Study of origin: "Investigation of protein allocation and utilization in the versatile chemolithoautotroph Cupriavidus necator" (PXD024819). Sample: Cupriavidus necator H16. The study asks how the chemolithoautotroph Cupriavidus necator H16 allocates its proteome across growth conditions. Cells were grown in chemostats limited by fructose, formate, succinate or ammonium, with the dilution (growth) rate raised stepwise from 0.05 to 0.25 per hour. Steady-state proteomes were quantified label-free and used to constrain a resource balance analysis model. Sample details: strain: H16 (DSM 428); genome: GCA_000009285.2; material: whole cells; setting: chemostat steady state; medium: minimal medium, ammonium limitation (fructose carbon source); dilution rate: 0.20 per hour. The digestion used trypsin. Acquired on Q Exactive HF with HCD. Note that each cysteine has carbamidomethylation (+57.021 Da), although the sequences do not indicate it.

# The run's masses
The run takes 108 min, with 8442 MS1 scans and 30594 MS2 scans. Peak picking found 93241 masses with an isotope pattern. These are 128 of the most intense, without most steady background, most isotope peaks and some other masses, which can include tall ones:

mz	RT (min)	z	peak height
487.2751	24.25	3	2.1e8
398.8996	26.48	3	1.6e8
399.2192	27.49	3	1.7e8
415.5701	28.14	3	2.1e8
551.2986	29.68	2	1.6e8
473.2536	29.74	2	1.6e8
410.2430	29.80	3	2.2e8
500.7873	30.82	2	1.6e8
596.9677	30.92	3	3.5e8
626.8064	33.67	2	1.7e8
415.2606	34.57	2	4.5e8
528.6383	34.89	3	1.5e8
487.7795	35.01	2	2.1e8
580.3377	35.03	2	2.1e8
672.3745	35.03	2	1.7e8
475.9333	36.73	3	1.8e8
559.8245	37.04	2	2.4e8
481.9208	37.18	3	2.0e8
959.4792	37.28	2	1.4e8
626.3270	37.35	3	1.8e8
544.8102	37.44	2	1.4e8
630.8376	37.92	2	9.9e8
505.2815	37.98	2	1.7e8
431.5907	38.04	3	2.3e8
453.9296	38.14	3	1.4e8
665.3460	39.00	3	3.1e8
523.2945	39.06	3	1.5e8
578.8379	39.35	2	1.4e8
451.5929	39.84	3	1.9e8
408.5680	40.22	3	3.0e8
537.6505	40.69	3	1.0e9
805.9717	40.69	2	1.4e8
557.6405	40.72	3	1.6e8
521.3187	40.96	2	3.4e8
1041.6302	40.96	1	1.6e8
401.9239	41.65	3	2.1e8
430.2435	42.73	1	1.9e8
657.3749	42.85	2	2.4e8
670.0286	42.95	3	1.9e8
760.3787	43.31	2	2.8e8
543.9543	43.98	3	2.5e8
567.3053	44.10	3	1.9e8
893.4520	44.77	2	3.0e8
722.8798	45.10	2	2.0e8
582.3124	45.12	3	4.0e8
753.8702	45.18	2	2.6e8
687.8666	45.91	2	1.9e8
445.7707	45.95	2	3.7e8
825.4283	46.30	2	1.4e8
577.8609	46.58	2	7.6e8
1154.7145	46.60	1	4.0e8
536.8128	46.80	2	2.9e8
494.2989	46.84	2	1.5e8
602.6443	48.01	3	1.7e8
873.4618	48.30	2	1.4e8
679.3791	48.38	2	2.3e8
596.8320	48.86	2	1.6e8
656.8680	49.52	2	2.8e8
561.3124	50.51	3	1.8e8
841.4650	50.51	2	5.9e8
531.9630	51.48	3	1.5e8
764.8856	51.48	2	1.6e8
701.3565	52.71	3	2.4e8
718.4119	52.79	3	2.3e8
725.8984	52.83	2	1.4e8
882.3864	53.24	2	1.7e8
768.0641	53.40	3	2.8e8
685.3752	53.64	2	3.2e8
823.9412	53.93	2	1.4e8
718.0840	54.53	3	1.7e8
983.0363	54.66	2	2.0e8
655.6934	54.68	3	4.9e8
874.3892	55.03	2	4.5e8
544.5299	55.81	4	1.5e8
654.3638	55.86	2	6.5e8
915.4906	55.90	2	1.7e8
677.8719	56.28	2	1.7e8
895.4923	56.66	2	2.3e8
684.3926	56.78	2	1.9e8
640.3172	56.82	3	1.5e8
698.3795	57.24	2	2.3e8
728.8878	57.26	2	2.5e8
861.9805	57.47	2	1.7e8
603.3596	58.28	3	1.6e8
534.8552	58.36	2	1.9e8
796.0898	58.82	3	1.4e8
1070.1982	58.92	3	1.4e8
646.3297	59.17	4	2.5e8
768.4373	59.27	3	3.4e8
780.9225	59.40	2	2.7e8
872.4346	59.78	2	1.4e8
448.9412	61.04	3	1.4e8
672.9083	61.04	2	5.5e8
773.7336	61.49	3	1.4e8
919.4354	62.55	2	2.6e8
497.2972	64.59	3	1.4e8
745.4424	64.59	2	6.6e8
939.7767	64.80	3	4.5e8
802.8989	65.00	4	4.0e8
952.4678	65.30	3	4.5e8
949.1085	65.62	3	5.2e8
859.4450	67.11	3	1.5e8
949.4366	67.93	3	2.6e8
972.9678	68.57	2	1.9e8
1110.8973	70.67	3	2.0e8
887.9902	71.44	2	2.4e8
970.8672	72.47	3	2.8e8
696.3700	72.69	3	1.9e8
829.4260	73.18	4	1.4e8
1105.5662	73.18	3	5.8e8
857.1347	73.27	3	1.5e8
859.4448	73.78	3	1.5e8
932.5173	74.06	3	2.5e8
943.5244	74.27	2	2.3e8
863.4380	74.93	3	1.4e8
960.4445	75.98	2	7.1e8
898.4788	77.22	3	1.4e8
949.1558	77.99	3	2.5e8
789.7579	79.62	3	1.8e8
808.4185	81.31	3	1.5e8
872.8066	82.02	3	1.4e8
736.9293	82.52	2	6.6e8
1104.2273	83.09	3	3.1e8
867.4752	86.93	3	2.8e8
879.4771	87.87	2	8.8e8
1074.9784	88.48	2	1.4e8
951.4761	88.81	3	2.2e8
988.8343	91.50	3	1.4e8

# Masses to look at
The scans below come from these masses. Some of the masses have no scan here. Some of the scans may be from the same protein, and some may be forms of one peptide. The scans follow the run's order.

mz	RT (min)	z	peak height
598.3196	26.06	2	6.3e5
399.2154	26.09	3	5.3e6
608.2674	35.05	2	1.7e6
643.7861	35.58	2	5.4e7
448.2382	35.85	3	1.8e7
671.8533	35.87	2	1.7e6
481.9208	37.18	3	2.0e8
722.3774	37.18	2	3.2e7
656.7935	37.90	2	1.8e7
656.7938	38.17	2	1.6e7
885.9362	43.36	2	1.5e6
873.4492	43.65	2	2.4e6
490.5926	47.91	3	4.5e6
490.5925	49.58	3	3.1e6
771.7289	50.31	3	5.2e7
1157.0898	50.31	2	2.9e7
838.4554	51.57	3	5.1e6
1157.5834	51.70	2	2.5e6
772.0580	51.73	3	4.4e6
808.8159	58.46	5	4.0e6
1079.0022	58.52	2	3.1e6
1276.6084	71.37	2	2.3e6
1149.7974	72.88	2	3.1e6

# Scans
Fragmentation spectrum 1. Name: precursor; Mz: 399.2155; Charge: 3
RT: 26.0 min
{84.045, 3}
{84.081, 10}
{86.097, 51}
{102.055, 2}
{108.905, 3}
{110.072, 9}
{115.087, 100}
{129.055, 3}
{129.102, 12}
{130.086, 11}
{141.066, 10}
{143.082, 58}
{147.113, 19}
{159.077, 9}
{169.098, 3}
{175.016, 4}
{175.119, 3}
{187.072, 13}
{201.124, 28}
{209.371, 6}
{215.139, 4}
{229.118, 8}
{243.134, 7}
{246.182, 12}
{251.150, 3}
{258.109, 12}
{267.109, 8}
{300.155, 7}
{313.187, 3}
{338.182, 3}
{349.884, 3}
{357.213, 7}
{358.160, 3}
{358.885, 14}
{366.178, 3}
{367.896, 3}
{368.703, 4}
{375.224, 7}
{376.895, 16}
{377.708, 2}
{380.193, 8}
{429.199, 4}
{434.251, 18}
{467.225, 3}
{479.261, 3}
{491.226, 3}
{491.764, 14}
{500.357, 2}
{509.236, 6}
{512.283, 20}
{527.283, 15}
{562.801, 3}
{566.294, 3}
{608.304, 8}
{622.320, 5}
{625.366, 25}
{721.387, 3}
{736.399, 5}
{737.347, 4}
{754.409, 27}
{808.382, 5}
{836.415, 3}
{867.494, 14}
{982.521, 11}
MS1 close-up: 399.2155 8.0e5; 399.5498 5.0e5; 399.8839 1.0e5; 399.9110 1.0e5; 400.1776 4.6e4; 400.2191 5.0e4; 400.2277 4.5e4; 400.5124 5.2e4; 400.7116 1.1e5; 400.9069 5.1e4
Candidates:
  AAADLELHEVK: 0.99
Source protein: Flagellin (fliC, Q0JYN2)
Annotation:
115.087: a2
143.082: b2
86.097: immonium L/I
201.124: int DL-CO
754.409: y6
625.366: y5
512.283: y4
147.113: y1
434.251: y7^2
527.283: y9^2
491.764: y8^2
867.494: y7
187.072: int AD
246.182: y2
129.102: y1-H2O
258.109: int AAD
130.086: y1-NH3
982.521: y8
84.081: immonium K-NH3
159.077: int AD-CO
110.072: immonium H
380.193: int ELH
229.118: int DL
267.109: int HE
243.134: int LE
375.224: y3
300.155: int ADL
357.213: y3-H2O
509.236: int ELHE
736.399: y6-H2O
215.139: int LE-CO
368.703: y6-H2O^2
429.199: int ADLE
562.801: y10^2
358.160: int DLE
366.178: int HEV
251.150: int LH
479.261: int LHEV
84.045: immonium E-H2O
313.187: y5^2
377.708: y6^2
102.055: immonium E

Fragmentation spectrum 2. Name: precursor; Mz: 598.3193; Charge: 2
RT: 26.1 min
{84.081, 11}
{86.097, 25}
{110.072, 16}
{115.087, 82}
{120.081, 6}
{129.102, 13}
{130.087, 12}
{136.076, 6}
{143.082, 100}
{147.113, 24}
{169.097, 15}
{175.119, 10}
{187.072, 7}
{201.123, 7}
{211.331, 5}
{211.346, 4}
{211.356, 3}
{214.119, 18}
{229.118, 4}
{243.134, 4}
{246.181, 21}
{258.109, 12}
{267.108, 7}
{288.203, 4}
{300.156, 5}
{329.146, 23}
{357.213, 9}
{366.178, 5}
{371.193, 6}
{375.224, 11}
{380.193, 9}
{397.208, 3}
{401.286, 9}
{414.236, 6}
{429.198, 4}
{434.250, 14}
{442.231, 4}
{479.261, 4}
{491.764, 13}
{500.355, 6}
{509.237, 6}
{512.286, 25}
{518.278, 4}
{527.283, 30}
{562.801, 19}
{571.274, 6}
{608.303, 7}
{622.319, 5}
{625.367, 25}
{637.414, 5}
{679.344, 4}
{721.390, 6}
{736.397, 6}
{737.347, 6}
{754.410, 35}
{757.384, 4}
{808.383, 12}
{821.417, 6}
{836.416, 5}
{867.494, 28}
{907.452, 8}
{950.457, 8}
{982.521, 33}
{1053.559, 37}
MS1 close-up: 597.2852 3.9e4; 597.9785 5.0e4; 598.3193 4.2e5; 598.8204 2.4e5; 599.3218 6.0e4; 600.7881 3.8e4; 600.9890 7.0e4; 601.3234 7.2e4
Same neutral mass as scan 1, at another charge and at about the same time. Recurring here: scan 1's y5, y6, y7, y7^2, y8, y8^2, y9^2 and y10^2.
Candidates:
  AAADLELHEVK: 0.99
Source protein: Flagellin (fliC, Q0JYN2)
Annotation:
143.082: b2
115.087: a2
1053.559: y9
754.410: y6
982.521: y8
527.283: y9^2
867.494: y7
86.097: immonium L/I
625.367: y5
512.286: y4
147.113: y1
329.146: b4
246.181: y2
562.801: y10^2
214.119: b3
110.072: immonium H
434.250: y7^2
129.102: y1-H2O
491.764: y8^2
258.109: int AAD
130.087: y1-NH3
84.081: immonium K-NH3
375.224: y3
380.193: int ELH
357.213: y3-H2O
950.457: b9
201.123: int DL-CO
267.108: int HE
187.072: int AD
736.397: y6-H2O
509.237: int ELHE
571.274: b6
821.417: b8
371.193: int AADL
414.236: a5
300.156: int ADL
366.178: int HEV
243.134: int LE
229.118: int DL
429.198: int ADLE
442.231: b5
479.261: int LHEV
518.278: y9-H2O^2

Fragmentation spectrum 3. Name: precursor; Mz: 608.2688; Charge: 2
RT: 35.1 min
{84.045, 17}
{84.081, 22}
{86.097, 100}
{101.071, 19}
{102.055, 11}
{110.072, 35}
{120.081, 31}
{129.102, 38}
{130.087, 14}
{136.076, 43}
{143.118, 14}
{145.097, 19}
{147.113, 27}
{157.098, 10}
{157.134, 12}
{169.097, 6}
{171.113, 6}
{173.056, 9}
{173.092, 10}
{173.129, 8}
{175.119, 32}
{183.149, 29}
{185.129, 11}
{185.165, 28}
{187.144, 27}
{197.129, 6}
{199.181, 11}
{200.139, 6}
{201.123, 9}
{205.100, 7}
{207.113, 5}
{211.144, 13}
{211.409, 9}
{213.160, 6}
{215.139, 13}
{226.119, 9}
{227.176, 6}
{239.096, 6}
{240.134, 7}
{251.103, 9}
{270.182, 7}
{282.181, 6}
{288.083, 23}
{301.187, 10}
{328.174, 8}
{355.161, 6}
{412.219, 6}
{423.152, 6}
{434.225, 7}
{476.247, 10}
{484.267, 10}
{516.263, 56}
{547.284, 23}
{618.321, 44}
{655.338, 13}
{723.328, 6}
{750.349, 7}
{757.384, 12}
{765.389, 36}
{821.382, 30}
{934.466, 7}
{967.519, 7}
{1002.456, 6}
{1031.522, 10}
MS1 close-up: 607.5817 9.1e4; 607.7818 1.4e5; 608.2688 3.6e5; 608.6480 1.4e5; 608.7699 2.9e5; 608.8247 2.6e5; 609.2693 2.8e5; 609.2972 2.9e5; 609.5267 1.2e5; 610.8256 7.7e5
Candidates:
  GDDYFAASVDR: 0.99
Source protein: Flagellin (fliC, Q0JYN2)
Annotation:
618.321: y6
136.076: immonium Y
765.389: y7
175.119: y1
120.081: immonium F
288.083: b3
547.284: y5
476.247: y4
173.056: b2

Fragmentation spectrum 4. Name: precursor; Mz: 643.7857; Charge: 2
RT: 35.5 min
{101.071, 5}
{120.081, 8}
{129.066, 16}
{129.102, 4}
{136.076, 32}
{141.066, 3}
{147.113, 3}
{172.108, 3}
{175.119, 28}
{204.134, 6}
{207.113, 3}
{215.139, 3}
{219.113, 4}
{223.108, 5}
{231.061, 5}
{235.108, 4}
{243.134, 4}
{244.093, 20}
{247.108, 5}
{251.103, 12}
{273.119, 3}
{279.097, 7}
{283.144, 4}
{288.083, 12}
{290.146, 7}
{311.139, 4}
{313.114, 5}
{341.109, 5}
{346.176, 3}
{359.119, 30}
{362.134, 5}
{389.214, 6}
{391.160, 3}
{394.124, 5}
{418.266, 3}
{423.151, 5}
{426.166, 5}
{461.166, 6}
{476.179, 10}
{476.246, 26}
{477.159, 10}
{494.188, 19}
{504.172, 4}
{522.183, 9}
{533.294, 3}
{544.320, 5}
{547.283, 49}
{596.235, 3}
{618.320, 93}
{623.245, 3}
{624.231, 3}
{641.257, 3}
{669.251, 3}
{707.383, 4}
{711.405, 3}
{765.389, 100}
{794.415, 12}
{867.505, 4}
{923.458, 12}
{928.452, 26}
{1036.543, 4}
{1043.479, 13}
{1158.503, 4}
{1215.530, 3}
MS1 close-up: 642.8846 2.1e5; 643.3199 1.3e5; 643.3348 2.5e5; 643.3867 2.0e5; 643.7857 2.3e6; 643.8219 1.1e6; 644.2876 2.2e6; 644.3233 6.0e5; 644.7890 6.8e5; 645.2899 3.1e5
Relative to scan 3, this peptide measures about 71.03 Da heavier. Recurring here: that scan's y1, y4, y5, y6 and y7. Moved by the same mass: that scan's b2 to 244.093 (b3 here), b3 to 359.119 (b4 here).
Candidates:
  AGDDYFAASVDR: 0.99
Source protein: Flagellin (fliC, Q0JYN2)
Annotation:
765.389: y7
618.320: y6
547.283: y5
136.076: immonium Y
359.119: b4
175.119: y1
476.246: y4
928.452: y8
244.093: b3
494.188: a5
129.066: b2
1043.479: y9
251.103: int DY-CO
288.083: int GDD
522.183: b5
120.081: immonium F
279.097: int DY
290.146: y2
389.214: y3
341.109: b4-H2O
426.166: int DYF
231.061: int DD
394.124: int DDY
101.071: a2
311.139: int YF
1158.503: y10
283.144: int YF-CO
219.113: int FA
504.172: b5-H2O
273.119: y2-NH3
1215.530: y11
669.251: b6
641.257: a6

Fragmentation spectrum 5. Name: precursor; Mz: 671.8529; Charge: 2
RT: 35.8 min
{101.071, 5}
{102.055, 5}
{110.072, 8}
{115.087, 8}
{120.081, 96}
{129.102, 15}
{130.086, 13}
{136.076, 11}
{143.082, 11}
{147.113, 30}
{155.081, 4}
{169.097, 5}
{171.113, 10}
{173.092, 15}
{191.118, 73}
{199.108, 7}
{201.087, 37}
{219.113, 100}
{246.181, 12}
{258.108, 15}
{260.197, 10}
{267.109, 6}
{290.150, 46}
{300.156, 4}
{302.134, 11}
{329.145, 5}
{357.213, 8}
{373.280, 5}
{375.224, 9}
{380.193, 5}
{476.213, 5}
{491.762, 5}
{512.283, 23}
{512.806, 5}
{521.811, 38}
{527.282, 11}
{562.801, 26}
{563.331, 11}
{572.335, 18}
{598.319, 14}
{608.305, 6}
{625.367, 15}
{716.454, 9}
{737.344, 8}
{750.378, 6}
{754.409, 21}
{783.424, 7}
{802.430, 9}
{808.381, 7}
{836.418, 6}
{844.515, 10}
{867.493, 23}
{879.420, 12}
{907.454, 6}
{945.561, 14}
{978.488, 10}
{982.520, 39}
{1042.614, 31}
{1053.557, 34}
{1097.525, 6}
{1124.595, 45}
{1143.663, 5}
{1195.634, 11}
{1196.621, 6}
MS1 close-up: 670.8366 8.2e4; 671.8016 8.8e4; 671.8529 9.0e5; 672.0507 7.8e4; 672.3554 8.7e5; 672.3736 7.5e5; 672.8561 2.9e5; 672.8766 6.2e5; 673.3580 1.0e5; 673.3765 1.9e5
Against scan 1, the neutral mass is about 147.07 Da heavier. Recurring here: scan 1's y4, y5, y6, y7, y8, y8^2, y9^2 and y10^2. Moved by the same mass: scan 1's b2 to 290.150 (b3 here).
Candidates:
  FAAADLELHEVK: 0.99
Source protein: Flagellin (fliC, Q0JYN2)
Annotation:
219.113: b2
120.081: immonium F
191.118: a2
290.150: b3
1124.595: y10
982.520: y8
1053.557: y9
147.113: y1
562.801: y10^2
512.283: y4
867.493: y7
754.409: y6
625.367: y5
258.108: int AAD
129.102: y1-H2O
598.319: y11^2
130.086: y1-NH3
246.181: y2
527.282: y9^2
143.082: int AA
1195.634: y11
375.224: y3
115.087: int AA-CO
110.072: immonium H
357.213: y3-H2O
1097.525: b10
267.109: int HE
476.213: b5
329.145: int AAAD
380.193: int ELH
102.055: immonium E
491.762: y8^2
300.156: int ADL

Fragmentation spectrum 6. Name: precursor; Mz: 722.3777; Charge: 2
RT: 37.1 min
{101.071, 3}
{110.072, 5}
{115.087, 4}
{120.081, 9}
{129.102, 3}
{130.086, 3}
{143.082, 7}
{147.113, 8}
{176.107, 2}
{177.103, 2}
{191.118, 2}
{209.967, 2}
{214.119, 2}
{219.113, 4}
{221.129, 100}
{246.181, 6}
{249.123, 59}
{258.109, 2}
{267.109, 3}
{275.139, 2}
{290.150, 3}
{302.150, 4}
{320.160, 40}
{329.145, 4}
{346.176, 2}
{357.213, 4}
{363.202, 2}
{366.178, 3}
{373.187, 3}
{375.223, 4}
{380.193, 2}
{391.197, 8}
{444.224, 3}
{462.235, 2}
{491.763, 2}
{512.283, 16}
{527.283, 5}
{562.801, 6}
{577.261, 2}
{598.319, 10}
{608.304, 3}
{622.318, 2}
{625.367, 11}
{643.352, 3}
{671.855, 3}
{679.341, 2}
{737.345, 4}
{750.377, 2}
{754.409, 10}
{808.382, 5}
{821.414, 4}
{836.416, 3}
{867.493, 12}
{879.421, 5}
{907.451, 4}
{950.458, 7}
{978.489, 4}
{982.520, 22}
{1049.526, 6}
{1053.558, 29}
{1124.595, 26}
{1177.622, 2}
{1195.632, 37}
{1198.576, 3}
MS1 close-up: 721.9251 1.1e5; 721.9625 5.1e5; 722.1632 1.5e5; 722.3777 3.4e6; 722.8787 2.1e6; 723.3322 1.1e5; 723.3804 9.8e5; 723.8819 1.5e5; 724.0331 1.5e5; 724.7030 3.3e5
Against scan 5, this peptide measures about 101.05 Da heavier. Shared peaks include scan 5's y8, y8^2, y9, y9^2, y10, y10^2, y11 and y11^2. Moved by the same mass: that scan's b2 to 320.160 (b3 here), b3 to 391.197 (b4 here), b5 to 577.261 (b6 here), b10 to 1198.576 (b11 here).
Candidates:
  TFAAADLELHEVK: 0.99
Source protein: Flagellin (fliC, Q0JYN2)
Annotation:
221.129: a2
249.123: b2
320.160: b3
1195.632: y11
1053.558: y9
1124.595: y10
982.520: y8
512.283: y4
867.493: y7
625.367: y5
598.319: y11^2
754.409: y6
120.081: immonium F
391.197: b4
147.113: y1
143.082: int AA
562.801: y10^2
246.181: y2
527.283: y9^2
110.072: immonium H
219.113: int FA
329.145: int AAAD
302.150: b3-H2O
115.087: int AA-CO
375.223: y3
357.213: y3-H2O
130.086: y1-NH3
267.109: int HE
373.187: b4-H2O
290.150: int FAA
444.224: b5-H2O
129.102: y1-H2O
671.855: y12^2
1198.576: b11
366.178: int HEV
380.193: int ELH
214.119: int AAA
462.235: b5
1177.622: y11-H2O
577.261: b6
363.202: a4
258.109: int AAD
191.118: int FA-CO
491.763: y8^2

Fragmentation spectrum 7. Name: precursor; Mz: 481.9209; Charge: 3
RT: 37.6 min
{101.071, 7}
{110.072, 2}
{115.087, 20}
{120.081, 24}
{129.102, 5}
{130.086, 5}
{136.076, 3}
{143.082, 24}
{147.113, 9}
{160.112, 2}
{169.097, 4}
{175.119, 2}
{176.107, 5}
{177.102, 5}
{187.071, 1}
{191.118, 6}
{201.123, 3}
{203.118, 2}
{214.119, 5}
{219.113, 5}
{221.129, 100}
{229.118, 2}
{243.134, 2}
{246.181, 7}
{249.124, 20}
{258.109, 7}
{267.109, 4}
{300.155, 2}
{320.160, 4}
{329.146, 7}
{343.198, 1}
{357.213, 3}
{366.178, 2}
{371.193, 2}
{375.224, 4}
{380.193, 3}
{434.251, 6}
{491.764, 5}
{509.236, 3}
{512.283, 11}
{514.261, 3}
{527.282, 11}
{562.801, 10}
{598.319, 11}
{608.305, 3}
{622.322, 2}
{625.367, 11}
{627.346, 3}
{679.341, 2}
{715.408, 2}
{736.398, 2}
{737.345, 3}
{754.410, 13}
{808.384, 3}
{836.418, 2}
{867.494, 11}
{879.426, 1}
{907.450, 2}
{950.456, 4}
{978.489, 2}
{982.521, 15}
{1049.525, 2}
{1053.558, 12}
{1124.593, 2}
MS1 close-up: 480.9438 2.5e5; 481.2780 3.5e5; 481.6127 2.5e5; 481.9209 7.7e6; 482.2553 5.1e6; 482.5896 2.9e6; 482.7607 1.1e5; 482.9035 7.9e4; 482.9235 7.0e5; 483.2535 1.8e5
The same neutral mass as scan 6, in a different charge state and at about the same time. Shared peaks include that scan's y7, y8, y8^2, y9, y9^2, y10, y10^2 and y11^2.
Candidates:
  TFAAADLELHEVK: 0.99
Source protein: Flagellin (fliC, Q0JYN2)
Annotation:
221.129: a2
143.082: int AA
120.081: immonium F
249.124: b2
115.087: int AA-CO
982.521: y8
754.410: y6
1053.558: y9
867.494: y7
625.367: y5
512.283: y4
527.282: y9^2
598.319: y11^2
562.801: y10^2
147.113: y1
246.181: y2
258.109: int AAD
329.146: int AAAD
434.251: y7^2
191.118: int FA-CO
130.086: y1-NH3
214.119: int AAA
129.102: y1-H2O
219.113: int FA
491.764: y8^2
267.109: int HE
375.224: y3
320.160: b3
380.193: int ELH
357.213: y3-H2O
201.123: int DL-CO
509.236: int ELHE
110.072: immonium H
366.178: int HEV
1124.593: y10
300.155: int ADL
229.118: int DL
371.193: int AADL
243.134: int LE
736.398: y6-H2O
187.071: int AD

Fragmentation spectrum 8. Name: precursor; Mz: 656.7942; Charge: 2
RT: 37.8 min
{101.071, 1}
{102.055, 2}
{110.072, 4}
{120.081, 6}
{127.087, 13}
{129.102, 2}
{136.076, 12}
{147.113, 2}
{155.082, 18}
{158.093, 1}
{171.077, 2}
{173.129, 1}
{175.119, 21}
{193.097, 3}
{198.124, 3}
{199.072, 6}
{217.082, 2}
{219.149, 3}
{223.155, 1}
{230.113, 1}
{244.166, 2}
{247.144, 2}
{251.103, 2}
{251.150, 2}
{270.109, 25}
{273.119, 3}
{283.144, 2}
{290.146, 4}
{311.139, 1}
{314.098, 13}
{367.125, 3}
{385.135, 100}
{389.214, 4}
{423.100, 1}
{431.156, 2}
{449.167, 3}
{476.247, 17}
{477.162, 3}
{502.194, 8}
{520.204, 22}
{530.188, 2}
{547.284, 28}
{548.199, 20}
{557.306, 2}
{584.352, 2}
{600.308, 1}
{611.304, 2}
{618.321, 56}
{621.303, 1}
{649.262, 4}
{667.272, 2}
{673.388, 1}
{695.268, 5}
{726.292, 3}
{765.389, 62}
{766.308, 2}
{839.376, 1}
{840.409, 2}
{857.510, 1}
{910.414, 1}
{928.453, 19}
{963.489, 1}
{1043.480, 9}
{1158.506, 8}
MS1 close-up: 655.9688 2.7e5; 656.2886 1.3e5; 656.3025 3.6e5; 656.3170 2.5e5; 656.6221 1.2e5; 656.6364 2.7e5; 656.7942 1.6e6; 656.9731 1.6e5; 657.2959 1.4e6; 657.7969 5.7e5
Against scan 4, this peptide measures about 26.02 Da heavier. The peaks in common include scan 4's y3, y4, y5, y6, y7, y8, y9 and y10. Shifted by that mass: that scan's b2 to 155.082, b3 to 270.109, b4 to 385.135, b5 to 548.199, b6 to 695.268.
Candidates:
  [Delta:H(2)C(2)]-AGDDYFAASVDR: 0.90
Source protein: Flagellin (fliC, Q0JYN2)
Annotation:
385.135: b4
765.389: y7
618.321: y6
547.284: y5
270.109: b3
520.204: a5
175.119: y1
548.199: b5
928.453: y8
155.082: b2
476.247: y4
127.087: a2
136.076: immonium Y
1043.480: y9
1158.506: y10
120.081: immonium F
695.268: b6
290.146: y2
389.214: y3
367.125: b4-H2O
273.119: y2-NH3
766.308: b7
283.144: int YF-CO
530.188: b5-H2O
667.272: a6
230.113: int AAS
158.093: y1-NH3
311.139: int YF
600.308: y6-H2O

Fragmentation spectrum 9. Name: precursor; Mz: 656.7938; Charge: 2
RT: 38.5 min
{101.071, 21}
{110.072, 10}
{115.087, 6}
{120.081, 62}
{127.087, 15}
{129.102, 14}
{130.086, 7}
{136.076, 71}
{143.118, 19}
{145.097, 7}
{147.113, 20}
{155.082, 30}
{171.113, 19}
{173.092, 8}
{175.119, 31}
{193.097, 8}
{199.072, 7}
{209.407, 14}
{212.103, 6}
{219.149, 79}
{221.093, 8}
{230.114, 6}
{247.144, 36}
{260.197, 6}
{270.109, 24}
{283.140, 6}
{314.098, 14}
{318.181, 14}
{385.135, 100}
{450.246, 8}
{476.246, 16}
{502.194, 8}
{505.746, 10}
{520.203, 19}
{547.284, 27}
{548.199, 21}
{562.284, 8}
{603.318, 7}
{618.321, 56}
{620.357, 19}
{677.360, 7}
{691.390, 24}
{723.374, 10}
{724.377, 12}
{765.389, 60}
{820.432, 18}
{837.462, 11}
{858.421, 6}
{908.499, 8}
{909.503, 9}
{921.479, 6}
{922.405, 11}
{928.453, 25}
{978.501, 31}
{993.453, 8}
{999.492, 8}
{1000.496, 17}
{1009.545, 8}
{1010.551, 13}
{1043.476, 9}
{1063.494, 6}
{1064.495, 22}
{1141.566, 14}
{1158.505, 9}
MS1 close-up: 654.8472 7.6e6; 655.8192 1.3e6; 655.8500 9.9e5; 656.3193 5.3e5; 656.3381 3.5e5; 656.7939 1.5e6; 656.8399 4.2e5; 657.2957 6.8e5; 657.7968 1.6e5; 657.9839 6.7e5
The same precursor as scan 8. The peaks in common include that scan's y1, y4, y5, y6, y7, y8, y9 and y10.
Candidates:
  [Delta:H(2)C(2)]-AGDDYFAASVDR: 0.90
Source protein: Flagellin (fliC, Q0JYN2)
Annotation:
385.135: b4
136.076: immonium Y
120.081: immonium F
765.389: y7
618.321: y6
175.119: y1
155.082: b2
547.284: y5
928.453: y8
270.109: b3
548.199: b5
520.203: a5
476.246: y4
127.087: a2
1043.476: y9
1158.505: y10
230.114: int AAS
212.103: int AAS-H2O

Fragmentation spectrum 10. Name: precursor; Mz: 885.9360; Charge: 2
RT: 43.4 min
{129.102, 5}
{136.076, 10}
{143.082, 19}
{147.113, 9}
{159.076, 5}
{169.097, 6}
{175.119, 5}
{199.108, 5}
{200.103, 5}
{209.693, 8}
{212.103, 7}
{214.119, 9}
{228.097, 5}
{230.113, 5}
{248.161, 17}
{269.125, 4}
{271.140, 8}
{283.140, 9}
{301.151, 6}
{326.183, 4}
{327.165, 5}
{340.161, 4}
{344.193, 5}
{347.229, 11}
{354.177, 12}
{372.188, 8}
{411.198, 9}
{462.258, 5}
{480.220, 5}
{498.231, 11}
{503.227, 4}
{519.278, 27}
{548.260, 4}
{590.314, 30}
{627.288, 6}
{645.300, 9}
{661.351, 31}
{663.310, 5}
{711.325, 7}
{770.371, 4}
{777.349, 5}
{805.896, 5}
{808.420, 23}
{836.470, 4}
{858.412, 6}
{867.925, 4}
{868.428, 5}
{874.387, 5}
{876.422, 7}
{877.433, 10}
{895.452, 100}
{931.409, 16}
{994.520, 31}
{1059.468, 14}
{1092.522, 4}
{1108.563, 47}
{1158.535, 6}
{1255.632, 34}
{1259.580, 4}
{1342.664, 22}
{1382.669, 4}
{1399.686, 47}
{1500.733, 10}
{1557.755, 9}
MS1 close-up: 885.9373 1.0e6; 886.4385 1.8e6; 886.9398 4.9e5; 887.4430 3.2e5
Candidates:
  AAAGTGSFNVSFAAGDVTK: 0.99
Source protein: Flagellin (fliC, Q0JYN2)
Annotation:
895.452: y9
1108.563: y11
1399.686: y14
1255.632: y12
661.351: y7
994.520: y10
590.314: y6
519.278: y5
808.420: y8
1342.664: y13
143.082: b2
248.161: y2
354.177: b5-H2O
498.231: b7-H2O
347.229: y3
1500.733: y15
411.198: b6-H2O
283.140: int NVS-H2O
1557.755: y16
645.300: b8-H2O
214.119: b3
147.113: y1
271.140: b4
372.188: b5
876.422: b10
212.103: int AGT-H2O
858.412: b10-H2O
301.151: int NVS
230.113: int AGT
129.102: y1-H2O
344.193: a5
663.310: b8
200.103: int AAG
462.258: y4
805.896: y17-H2O^2
159.076: int GT
777.349: b9
770.371: y16-H2O^2
1382.669: y14-NH3

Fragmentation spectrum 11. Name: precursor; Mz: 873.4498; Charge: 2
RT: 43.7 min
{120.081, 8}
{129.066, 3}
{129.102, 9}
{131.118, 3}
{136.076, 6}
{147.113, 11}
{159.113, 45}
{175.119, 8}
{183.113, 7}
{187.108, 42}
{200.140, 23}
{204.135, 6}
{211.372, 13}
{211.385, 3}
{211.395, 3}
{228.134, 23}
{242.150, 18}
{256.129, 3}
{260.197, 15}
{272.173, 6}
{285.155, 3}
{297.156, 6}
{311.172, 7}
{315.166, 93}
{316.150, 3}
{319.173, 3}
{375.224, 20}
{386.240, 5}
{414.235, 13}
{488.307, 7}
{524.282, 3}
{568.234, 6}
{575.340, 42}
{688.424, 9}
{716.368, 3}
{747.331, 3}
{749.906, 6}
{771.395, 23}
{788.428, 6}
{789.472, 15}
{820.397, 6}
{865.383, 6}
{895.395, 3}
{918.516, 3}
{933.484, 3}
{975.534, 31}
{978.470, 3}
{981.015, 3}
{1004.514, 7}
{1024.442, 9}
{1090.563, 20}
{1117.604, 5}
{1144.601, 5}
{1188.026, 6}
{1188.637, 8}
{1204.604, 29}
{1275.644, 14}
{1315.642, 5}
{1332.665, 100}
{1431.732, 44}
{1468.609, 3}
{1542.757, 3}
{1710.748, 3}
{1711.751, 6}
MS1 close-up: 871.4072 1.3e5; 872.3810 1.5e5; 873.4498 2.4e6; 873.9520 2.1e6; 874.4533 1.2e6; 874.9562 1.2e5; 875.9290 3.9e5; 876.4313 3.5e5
Candidates:
  SVQVGANDGETISIDLK: 0.99
Source protein: Flagellin (fliC, Q0JYN2)
Annotation:
1332.665: y13
315.166: b3
159.113: a2
1431.732: y14
187.108: b2
575.340: y5
975.534: y9
1204.604: y11
228.134: int VQ
200.140: int VQ-CO
771.395: y15-H2O^2
1090.563: y10
375.224: y3
260.197: y2
789.472: y7
1275.644: y12
414.235: b4
147.113: y1
688.424: y6
129.102: y1-H2O
488.307: y4
297.156: b3-H2O
386.240: a4
1315.642: y13-NH3
129.066: int GA
918.516: y8
316.150: int SID
285.155: int QVG
1542.757: y15-NH3
524.282: b6-H2O
716.368: y14^2

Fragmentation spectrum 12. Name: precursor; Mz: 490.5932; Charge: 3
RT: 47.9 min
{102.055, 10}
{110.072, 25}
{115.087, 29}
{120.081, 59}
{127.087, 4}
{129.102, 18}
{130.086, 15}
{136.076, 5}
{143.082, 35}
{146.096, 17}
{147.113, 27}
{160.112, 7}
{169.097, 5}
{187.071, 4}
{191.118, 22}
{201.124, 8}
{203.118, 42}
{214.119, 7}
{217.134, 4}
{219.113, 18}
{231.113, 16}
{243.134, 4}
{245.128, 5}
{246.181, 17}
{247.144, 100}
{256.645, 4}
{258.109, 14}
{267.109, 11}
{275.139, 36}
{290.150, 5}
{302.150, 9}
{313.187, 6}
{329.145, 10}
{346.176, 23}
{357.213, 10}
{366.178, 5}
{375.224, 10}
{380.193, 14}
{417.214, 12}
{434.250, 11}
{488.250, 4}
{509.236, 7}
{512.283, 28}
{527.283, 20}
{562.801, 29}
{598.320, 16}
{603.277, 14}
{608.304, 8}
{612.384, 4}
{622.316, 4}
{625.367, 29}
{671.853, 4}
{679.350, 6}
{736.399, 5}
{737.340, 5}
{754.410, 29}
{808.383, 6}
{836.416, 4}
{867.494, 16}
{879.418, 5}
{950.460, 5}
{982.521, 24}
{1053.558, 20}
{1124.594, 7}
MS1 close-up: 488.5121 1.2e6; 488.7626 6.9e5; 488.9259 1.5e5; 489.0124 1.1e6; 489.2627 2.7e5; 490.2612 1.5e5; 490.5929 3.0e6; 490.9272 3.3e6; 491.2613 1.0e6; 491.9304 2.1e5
Compared with scan 7, the neutral mass is about 26.02 Da heavier. The peaks in common include that scan's y7, y7^2, y8, y9, y9^2, y10, y10^2 and y11^2. Moved by the same mass: that scan's b2 to 275.139, b3 to 346.176.
Candidates:
  [Delta:H(2)C(2)]-TFAAADLELHEVK: 0.75
Source protein: Flagellin (fliC, Q0JYN2), if the peptide is right
Annotation:
247.144: a2
120.081: immonium F
275.139: b2
143.082: int AA
754.410: y6
625.367: y5
115.087: int AA-CO
562.801: y10^2
512.283: y4
147.113: y1
110.072: immonium H
982.521: y8
346.176: b3
191.118: int FA-CO
1053.558: y9
527.283: y9^2
219.113: int FA
129.102: y1-H2O
246.181: y2
598.320: y11^2
867.494: y7
130.086: y1-NH3
603.277: b6
380.193: int ELH
258.109: int AAD
417.214: b4
434.250: y7^2
267.109: int HE
329.145: int AAAD
375.224: y3
357.213: y3-H2O
102.055: immonium E
1124.594: y10
214.119: int AAA
509.236: int ELHE
313.187: y5^2
290.150: int FAA
736.399: y6-H2O
366.178: int HEV
256.645: y4^2
488.250: b5
243.134: int LE
187.071: int AD
671.853: y12^2

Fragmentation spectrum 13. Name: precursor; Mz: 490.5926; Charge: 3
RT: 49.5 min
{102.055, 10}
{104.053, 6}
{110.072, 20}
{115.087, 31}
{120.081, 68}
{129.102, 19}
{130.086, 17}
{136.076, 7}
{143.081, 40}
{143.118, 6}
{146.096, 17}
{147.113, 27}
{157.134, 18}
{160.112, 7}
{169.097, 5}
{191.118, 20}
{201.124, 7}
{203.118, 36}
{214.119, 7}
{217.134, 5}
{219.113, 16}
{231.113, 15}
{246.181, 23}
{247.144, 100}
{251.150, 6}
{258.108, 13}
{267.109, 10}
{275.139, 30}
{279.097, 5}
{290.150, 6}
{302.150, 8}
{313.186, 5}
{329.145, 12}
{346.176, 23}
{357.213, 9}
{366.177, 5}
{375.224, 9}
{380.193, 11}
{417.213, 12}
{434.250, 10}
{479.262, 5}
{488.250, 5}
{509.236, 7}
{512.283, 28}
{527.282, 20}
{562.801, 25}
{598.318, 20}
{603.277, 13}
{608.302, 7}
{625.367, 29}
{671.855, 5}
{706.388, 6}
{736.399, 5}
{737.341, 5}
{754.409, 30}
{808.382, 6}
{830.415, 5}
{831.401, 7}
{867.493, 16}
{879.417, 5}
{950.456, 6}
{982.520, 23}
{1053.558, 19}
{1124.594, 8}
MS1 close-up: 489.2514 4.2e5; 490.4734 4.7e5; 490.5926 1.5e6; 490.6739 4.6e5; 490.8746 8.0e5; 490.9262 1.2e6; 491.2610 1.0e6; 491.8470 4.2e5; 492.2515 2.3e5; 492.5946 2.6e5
Relative to scan 7, the neutral mass is about 26.02 Da heavier. Shared peaks include scan 7's y7, y7^2, y8, y9, y9^2, y10, y10^2 and y11^2. Shifted by that mass: scan 7's b2 to 275.139, b3 to 346.176.
Candidates:
  [Delta:H(2)C(2)]-TFAAADLELHEVK: 0.85
Source protein: Flagellin (fliC, Q0JYN2)
Annotation:
247.144: a2
120.081: immonium F
143.081: int AA
115.087: int AA-CO
754.409: y6
275.139: b2
625.367: y5
512.283: y4
147.113: y1
562.801: y10^2
346.176: b3
982.520: y8
246.181: y2
110.072: immonium H
527.282: y9^2
191.118: int FA-CO
598.318: y11^2
129.102: y1-H2O
1053.558: y9
130.086: y1-NH3
867.493: y7
219.113: int FA
603.277: b6
258.108: int AAD
417.213: b4
329.145: int AAAD
380.193: int ELH
102.055: immonium E
434.250: y7^2
267.109: int HE
357.213: y3-H2O
375.224: y3
1124.594: y10
214.119: int AAA
509.236: int ELHE
290.150: int FAA
251.150: int LH
671.855: y12^2
736.399: y6-H2O
366.177: int HEV
313.186: y5^2
479.262: int LHEV
488.250: b5

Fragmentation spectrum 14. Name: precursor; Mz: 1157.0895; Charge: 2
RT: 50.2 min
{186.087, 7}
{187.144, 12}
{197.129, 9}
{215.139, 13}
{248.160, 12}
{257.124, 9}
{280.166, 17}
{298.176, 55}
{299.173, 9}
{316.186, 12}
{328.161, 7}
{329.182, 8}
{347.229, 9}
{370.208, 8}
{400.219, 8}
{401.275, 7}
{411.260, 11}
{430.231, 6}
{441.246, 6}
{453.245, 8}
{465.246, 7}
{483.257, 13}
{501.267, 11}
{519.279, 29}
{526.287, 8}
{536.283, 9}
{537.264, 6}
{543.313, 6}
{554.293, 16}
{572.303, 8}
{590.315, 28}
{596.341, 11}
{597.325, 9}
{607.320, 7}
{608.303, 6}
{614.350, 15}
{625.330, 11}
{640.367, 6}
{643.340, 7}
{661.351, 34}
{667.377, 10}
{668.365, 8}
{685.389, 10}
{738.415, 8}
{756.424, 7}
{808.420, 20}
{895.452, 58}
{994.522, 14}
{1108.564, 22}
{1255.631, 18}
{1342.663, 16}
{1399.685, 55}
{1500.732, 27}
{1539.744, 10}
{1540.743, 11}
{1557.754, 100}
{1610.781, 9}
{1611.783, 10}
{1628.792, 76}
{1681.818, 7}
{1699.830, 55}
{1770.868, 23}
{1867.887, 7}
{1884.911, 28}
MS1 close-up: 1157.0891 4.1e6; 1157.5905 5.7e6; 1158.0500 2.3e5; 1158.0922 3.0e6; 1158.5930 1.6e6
Against scan 10, the neutral mass is about 542.31 Da heavier. The peaks in common include that scan's y9, y10, y11, y12, y13, y14, y15 and y16. Moved by the same mass: scan 10's b2 to 685.389 (b7 here), b3 to 756.424 (b8 here).
Candidates:
  ITTINAAAGTGSFNVSFAAGDVTK: 0.99
Source protein: Flagellin (fliC, Q0JYN2)
Annotation:
1557.754: y16
1628.792: y17
895.452: y9
1399.685: y14
298.176: b3-H2O
1699.830: y18
661.351: y7
519.279: y5
590.315: y6
1884.911: y20
1500.732: y15
1770.868: y19
1108.564: y11
808.420: y8
1255.631: y12
1342.663: y13
614.350: b6
994.522: y10
215.139: b2
187.144: a2
248.160: y2
316.186: b3
501.267: y5-H2O
411.260: b4-H2O
1540.743: y16-H2O iso1
596.341: b6-H2O
685.389: b7
1539.744: y16-H2O
667.377: b7-H2O
1611.783: y17-H2O iso1
257.124: int NAA
1610.781: y17-H2O
197.129: b2-H2O
299.173: int INA
597.325: b6-NH3
347.229: y3
400.219: int TINA
572.303: y6-H2O
526.287: b5-NH3
329.182: int TIN
668.365: b7-NH3
738.415: b8-H2O
370.208: int INAA
186.087: int NA
1681.818: y18-H2O
328.161: int NAAA
643.340: y7-H2O
1867.887: y20-NH3
756.424: b8
430.231: int TTIN
543.313: b5

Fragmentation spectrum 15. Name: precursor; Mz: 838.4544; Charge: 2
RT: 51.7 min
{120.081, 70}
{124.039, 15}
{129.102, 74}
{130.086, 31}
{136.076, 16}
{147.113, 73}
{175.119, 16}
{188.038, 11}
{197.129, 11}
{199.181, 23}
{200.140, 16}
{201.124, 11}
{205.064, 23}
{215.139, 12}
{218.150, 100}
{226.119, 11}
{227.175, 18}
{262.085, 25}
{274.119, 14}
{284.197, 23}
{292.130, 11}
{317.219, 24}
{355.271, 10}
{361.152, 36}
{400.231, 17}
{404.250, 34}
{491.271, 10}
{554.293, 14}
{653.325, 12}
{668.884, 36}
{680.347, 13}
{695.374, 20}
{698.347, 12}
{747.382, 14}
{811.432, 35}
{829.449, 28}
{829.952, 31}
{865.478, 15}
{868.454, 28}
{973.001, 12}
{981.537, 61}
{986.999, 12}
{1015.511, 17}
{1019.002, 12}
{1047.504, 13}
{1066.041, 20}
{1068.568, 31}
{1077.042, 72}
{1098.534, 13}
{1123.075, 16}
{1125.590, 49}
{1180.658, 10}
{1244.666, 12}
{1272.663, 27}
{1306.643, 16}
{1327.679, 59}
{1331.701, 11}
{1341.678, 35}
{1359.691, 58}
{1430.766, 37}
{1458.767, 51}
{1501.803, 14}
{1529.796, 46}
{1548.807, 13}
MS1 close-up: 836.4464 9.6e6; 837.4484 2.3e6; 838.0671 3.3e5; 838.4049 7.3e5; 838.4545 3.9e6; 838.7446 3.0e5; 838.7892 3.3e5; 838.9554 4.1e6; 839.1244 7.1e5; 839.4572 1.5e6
Candidates:
  [Gln->pyro-Glu]-QIDRTTLGLSGFSVAK: 0.99
Source protein: Flagellin (fliC, Q0JYN2)
Annotation:
218.150: y2
129.102: y1-H2O
147.113: y1
120.081: immonium F
981.537: b9
1359.691: b13
1458.767: b14
1125.590: b11
1529.796: b15
1430.766: a14
668.884: y13^2
811.432: b7
1341.678: b13-H2O
404.250: y4
829.952: parent-H2O^2 iso1
1068.568: b10
130.086: y1-NH3
868.454: b8
829.449: parent-H2O^2
1272.663: b12
317.219: y3
284.197: int LGL
695.374: y7
200.140: y2-H2O
865.478: y9
554.293: b11-H2O^2
1501.803: a15
274.119: int SGF-H2O
680.347: b13^2
1244.666: a12
215.139: int TL
698.347: b6
201.124: y2-NH3
197.129: a2
1331.701: a13
292.130: int SGF
491.271: b9^2
1180.658: y12

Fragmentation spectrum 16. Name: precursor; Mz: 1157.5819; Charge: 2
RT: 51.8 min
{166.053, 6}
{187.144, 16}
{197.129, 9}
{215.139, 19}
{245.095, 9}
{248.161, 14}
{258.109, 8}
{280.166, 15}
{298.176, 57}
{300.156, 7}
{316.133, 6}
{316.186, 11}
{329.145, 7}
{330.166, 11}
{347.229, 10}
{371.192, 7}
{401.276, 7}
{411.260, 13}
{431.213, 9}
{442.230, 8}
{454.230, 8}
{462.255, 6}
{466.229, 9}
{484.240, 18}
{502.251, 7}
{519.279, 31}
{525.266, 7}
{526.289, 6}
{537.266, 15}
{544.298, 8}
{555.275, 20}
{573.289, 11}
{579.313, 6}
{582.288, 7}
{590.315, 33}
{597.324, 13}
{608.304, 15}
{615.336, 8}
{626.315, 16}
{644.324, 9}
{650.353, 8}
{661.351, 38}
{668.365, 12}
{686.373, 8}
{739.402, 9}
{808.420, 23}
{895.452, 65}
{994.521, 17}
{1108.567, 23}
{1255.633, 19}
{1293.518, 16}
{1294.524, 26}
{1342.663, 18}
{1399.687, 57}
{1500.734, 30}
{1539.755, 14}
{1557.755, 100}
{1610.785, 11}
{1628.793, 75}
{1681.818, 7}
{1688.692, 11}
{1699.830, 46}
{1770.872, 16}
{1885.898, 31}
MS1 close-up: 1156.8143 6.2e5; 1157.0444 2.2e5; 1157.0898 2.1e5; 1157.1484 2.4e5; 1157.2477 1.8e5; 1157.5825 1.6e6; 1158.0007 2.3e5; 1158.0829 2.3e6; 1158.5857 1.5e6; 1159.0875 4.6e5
Against scan 14, this peptide measures about 0.98 Da heavier. Shared peaks include scan 14's y12, y13, y14, y15, y16, y17, y18 and y19. Moved by the same mass: that scan's b5 to 544.298, b6 to 615.336, b7 to 686.373, y20 to 1885.898.
Candidates:
  ITTIN[Deamidated]AAAGTGSFNVSFAAGDVTK: 0.99
Source protein: Flagellin (fliC, Q0JYN2)
Annotation:
1557.755: y16
1628.793: y17
895.452: y9
1399.687: y14
298.176: b3-H2O
1699.830: y18
661.351: y7
590.315: y6
1885.898: y20
519.279: y5
1500.734: y15
1108.567: y11
808.420: y8
1255.633: y12
215.139: b2
1342.663: y13
994.521: y10
187.144: a2
1770.872: y19
1539.755: y16-H2O
248.161: y2
411.260: b4-H2O
597.324: b6-H2O
668.365: b7-H2O
573.289: y6-NH3
316.186: b3
330.166: int TIN[Deamidated]
1610.785: y17-H2O
347.229: y3
739.402: b8-H2O
644.324: y7-NH3
197.129: b2-H2O
431.213: int TTIN[Deamidated]
544.298: b5
615.336: b6
258.109: int N[Deamidated]AA
686.373: b7
371.192: int IN[Deamidated]AA
300.156: int IN[Deamidated]A
1681.818: y18-H2O
329.145: int N[Deamidated]AAA
502.251: y5-NH3
526.289: b5-H2O
462.255: y4

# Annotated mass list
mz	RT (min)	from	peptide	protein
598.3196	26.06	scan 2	AAADLELHEVK	fliC
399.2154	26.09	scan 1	AAADLELHEVK	fliC
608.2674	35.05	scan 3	GDDYFAASVDR	fliC
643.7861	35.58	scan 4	AGDDYFAASVDR	fliC
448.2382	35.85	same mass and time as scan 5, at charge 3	FAAADLELHEVK	fliC
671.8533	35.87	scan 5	FAAADLELHEVK	fliC
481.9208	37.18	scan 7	TFAAADLELHEVK	fliC
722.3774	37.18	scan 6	TFAAADLELHEVK	fliC
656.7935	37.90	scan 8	[Delta:H(2)C(2)]-AGDDYFAASVDR	fliC
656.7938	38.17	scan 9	[Delta:H(2)C(2)]-AGDDYFAASVDR	fliC
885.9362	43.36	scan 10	AAAGTGSFNVSFAAGDVTK	fliC
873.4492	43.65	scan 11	SVQVGANDGETISIDLK	fliC
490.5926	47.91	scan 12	[Delta:H(2)C(2)]-TFAAADLELHEVK (uncertain)	fliC, if the peptide is right
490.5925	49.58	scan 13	[Delta:H(2)C(2)]-TFAAADLELHEVK	fliC
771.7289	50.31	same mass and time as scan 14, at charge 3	ITTINAAAGTGSFNVSFAAGDVTK	fliC
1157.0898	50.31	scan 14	ITTINAAAGTGSFNVSFAAGDVTK	fliC
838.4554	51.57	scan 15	[Gln->pyro-Glu]-QIDRTTLGLSGFSVAK	fliC
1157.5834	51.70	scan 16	ITTIN[Deamidated]AAAGTGSFNVSFAAGDVTK	fliC
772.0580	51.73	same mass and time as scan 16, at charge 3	ITTIN[Deamidated]AAAGTGSFNVSFAAGDVTK	fliC
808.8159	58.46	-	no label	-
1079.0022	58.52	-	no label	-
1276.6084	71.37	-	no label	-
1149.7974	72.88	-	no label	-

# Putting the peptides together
- Scans 1, 2, 3, 4, 5, 6, 7, 8, 9, 10, 11, 13, 14, 15 and 16: 9 peptides of Flagellin (fliC, Q0JYN2). These scans cover residues 145-177, 186-209, 217-229 and 243-254 of its 435 residues. Scan 12 may belong here too.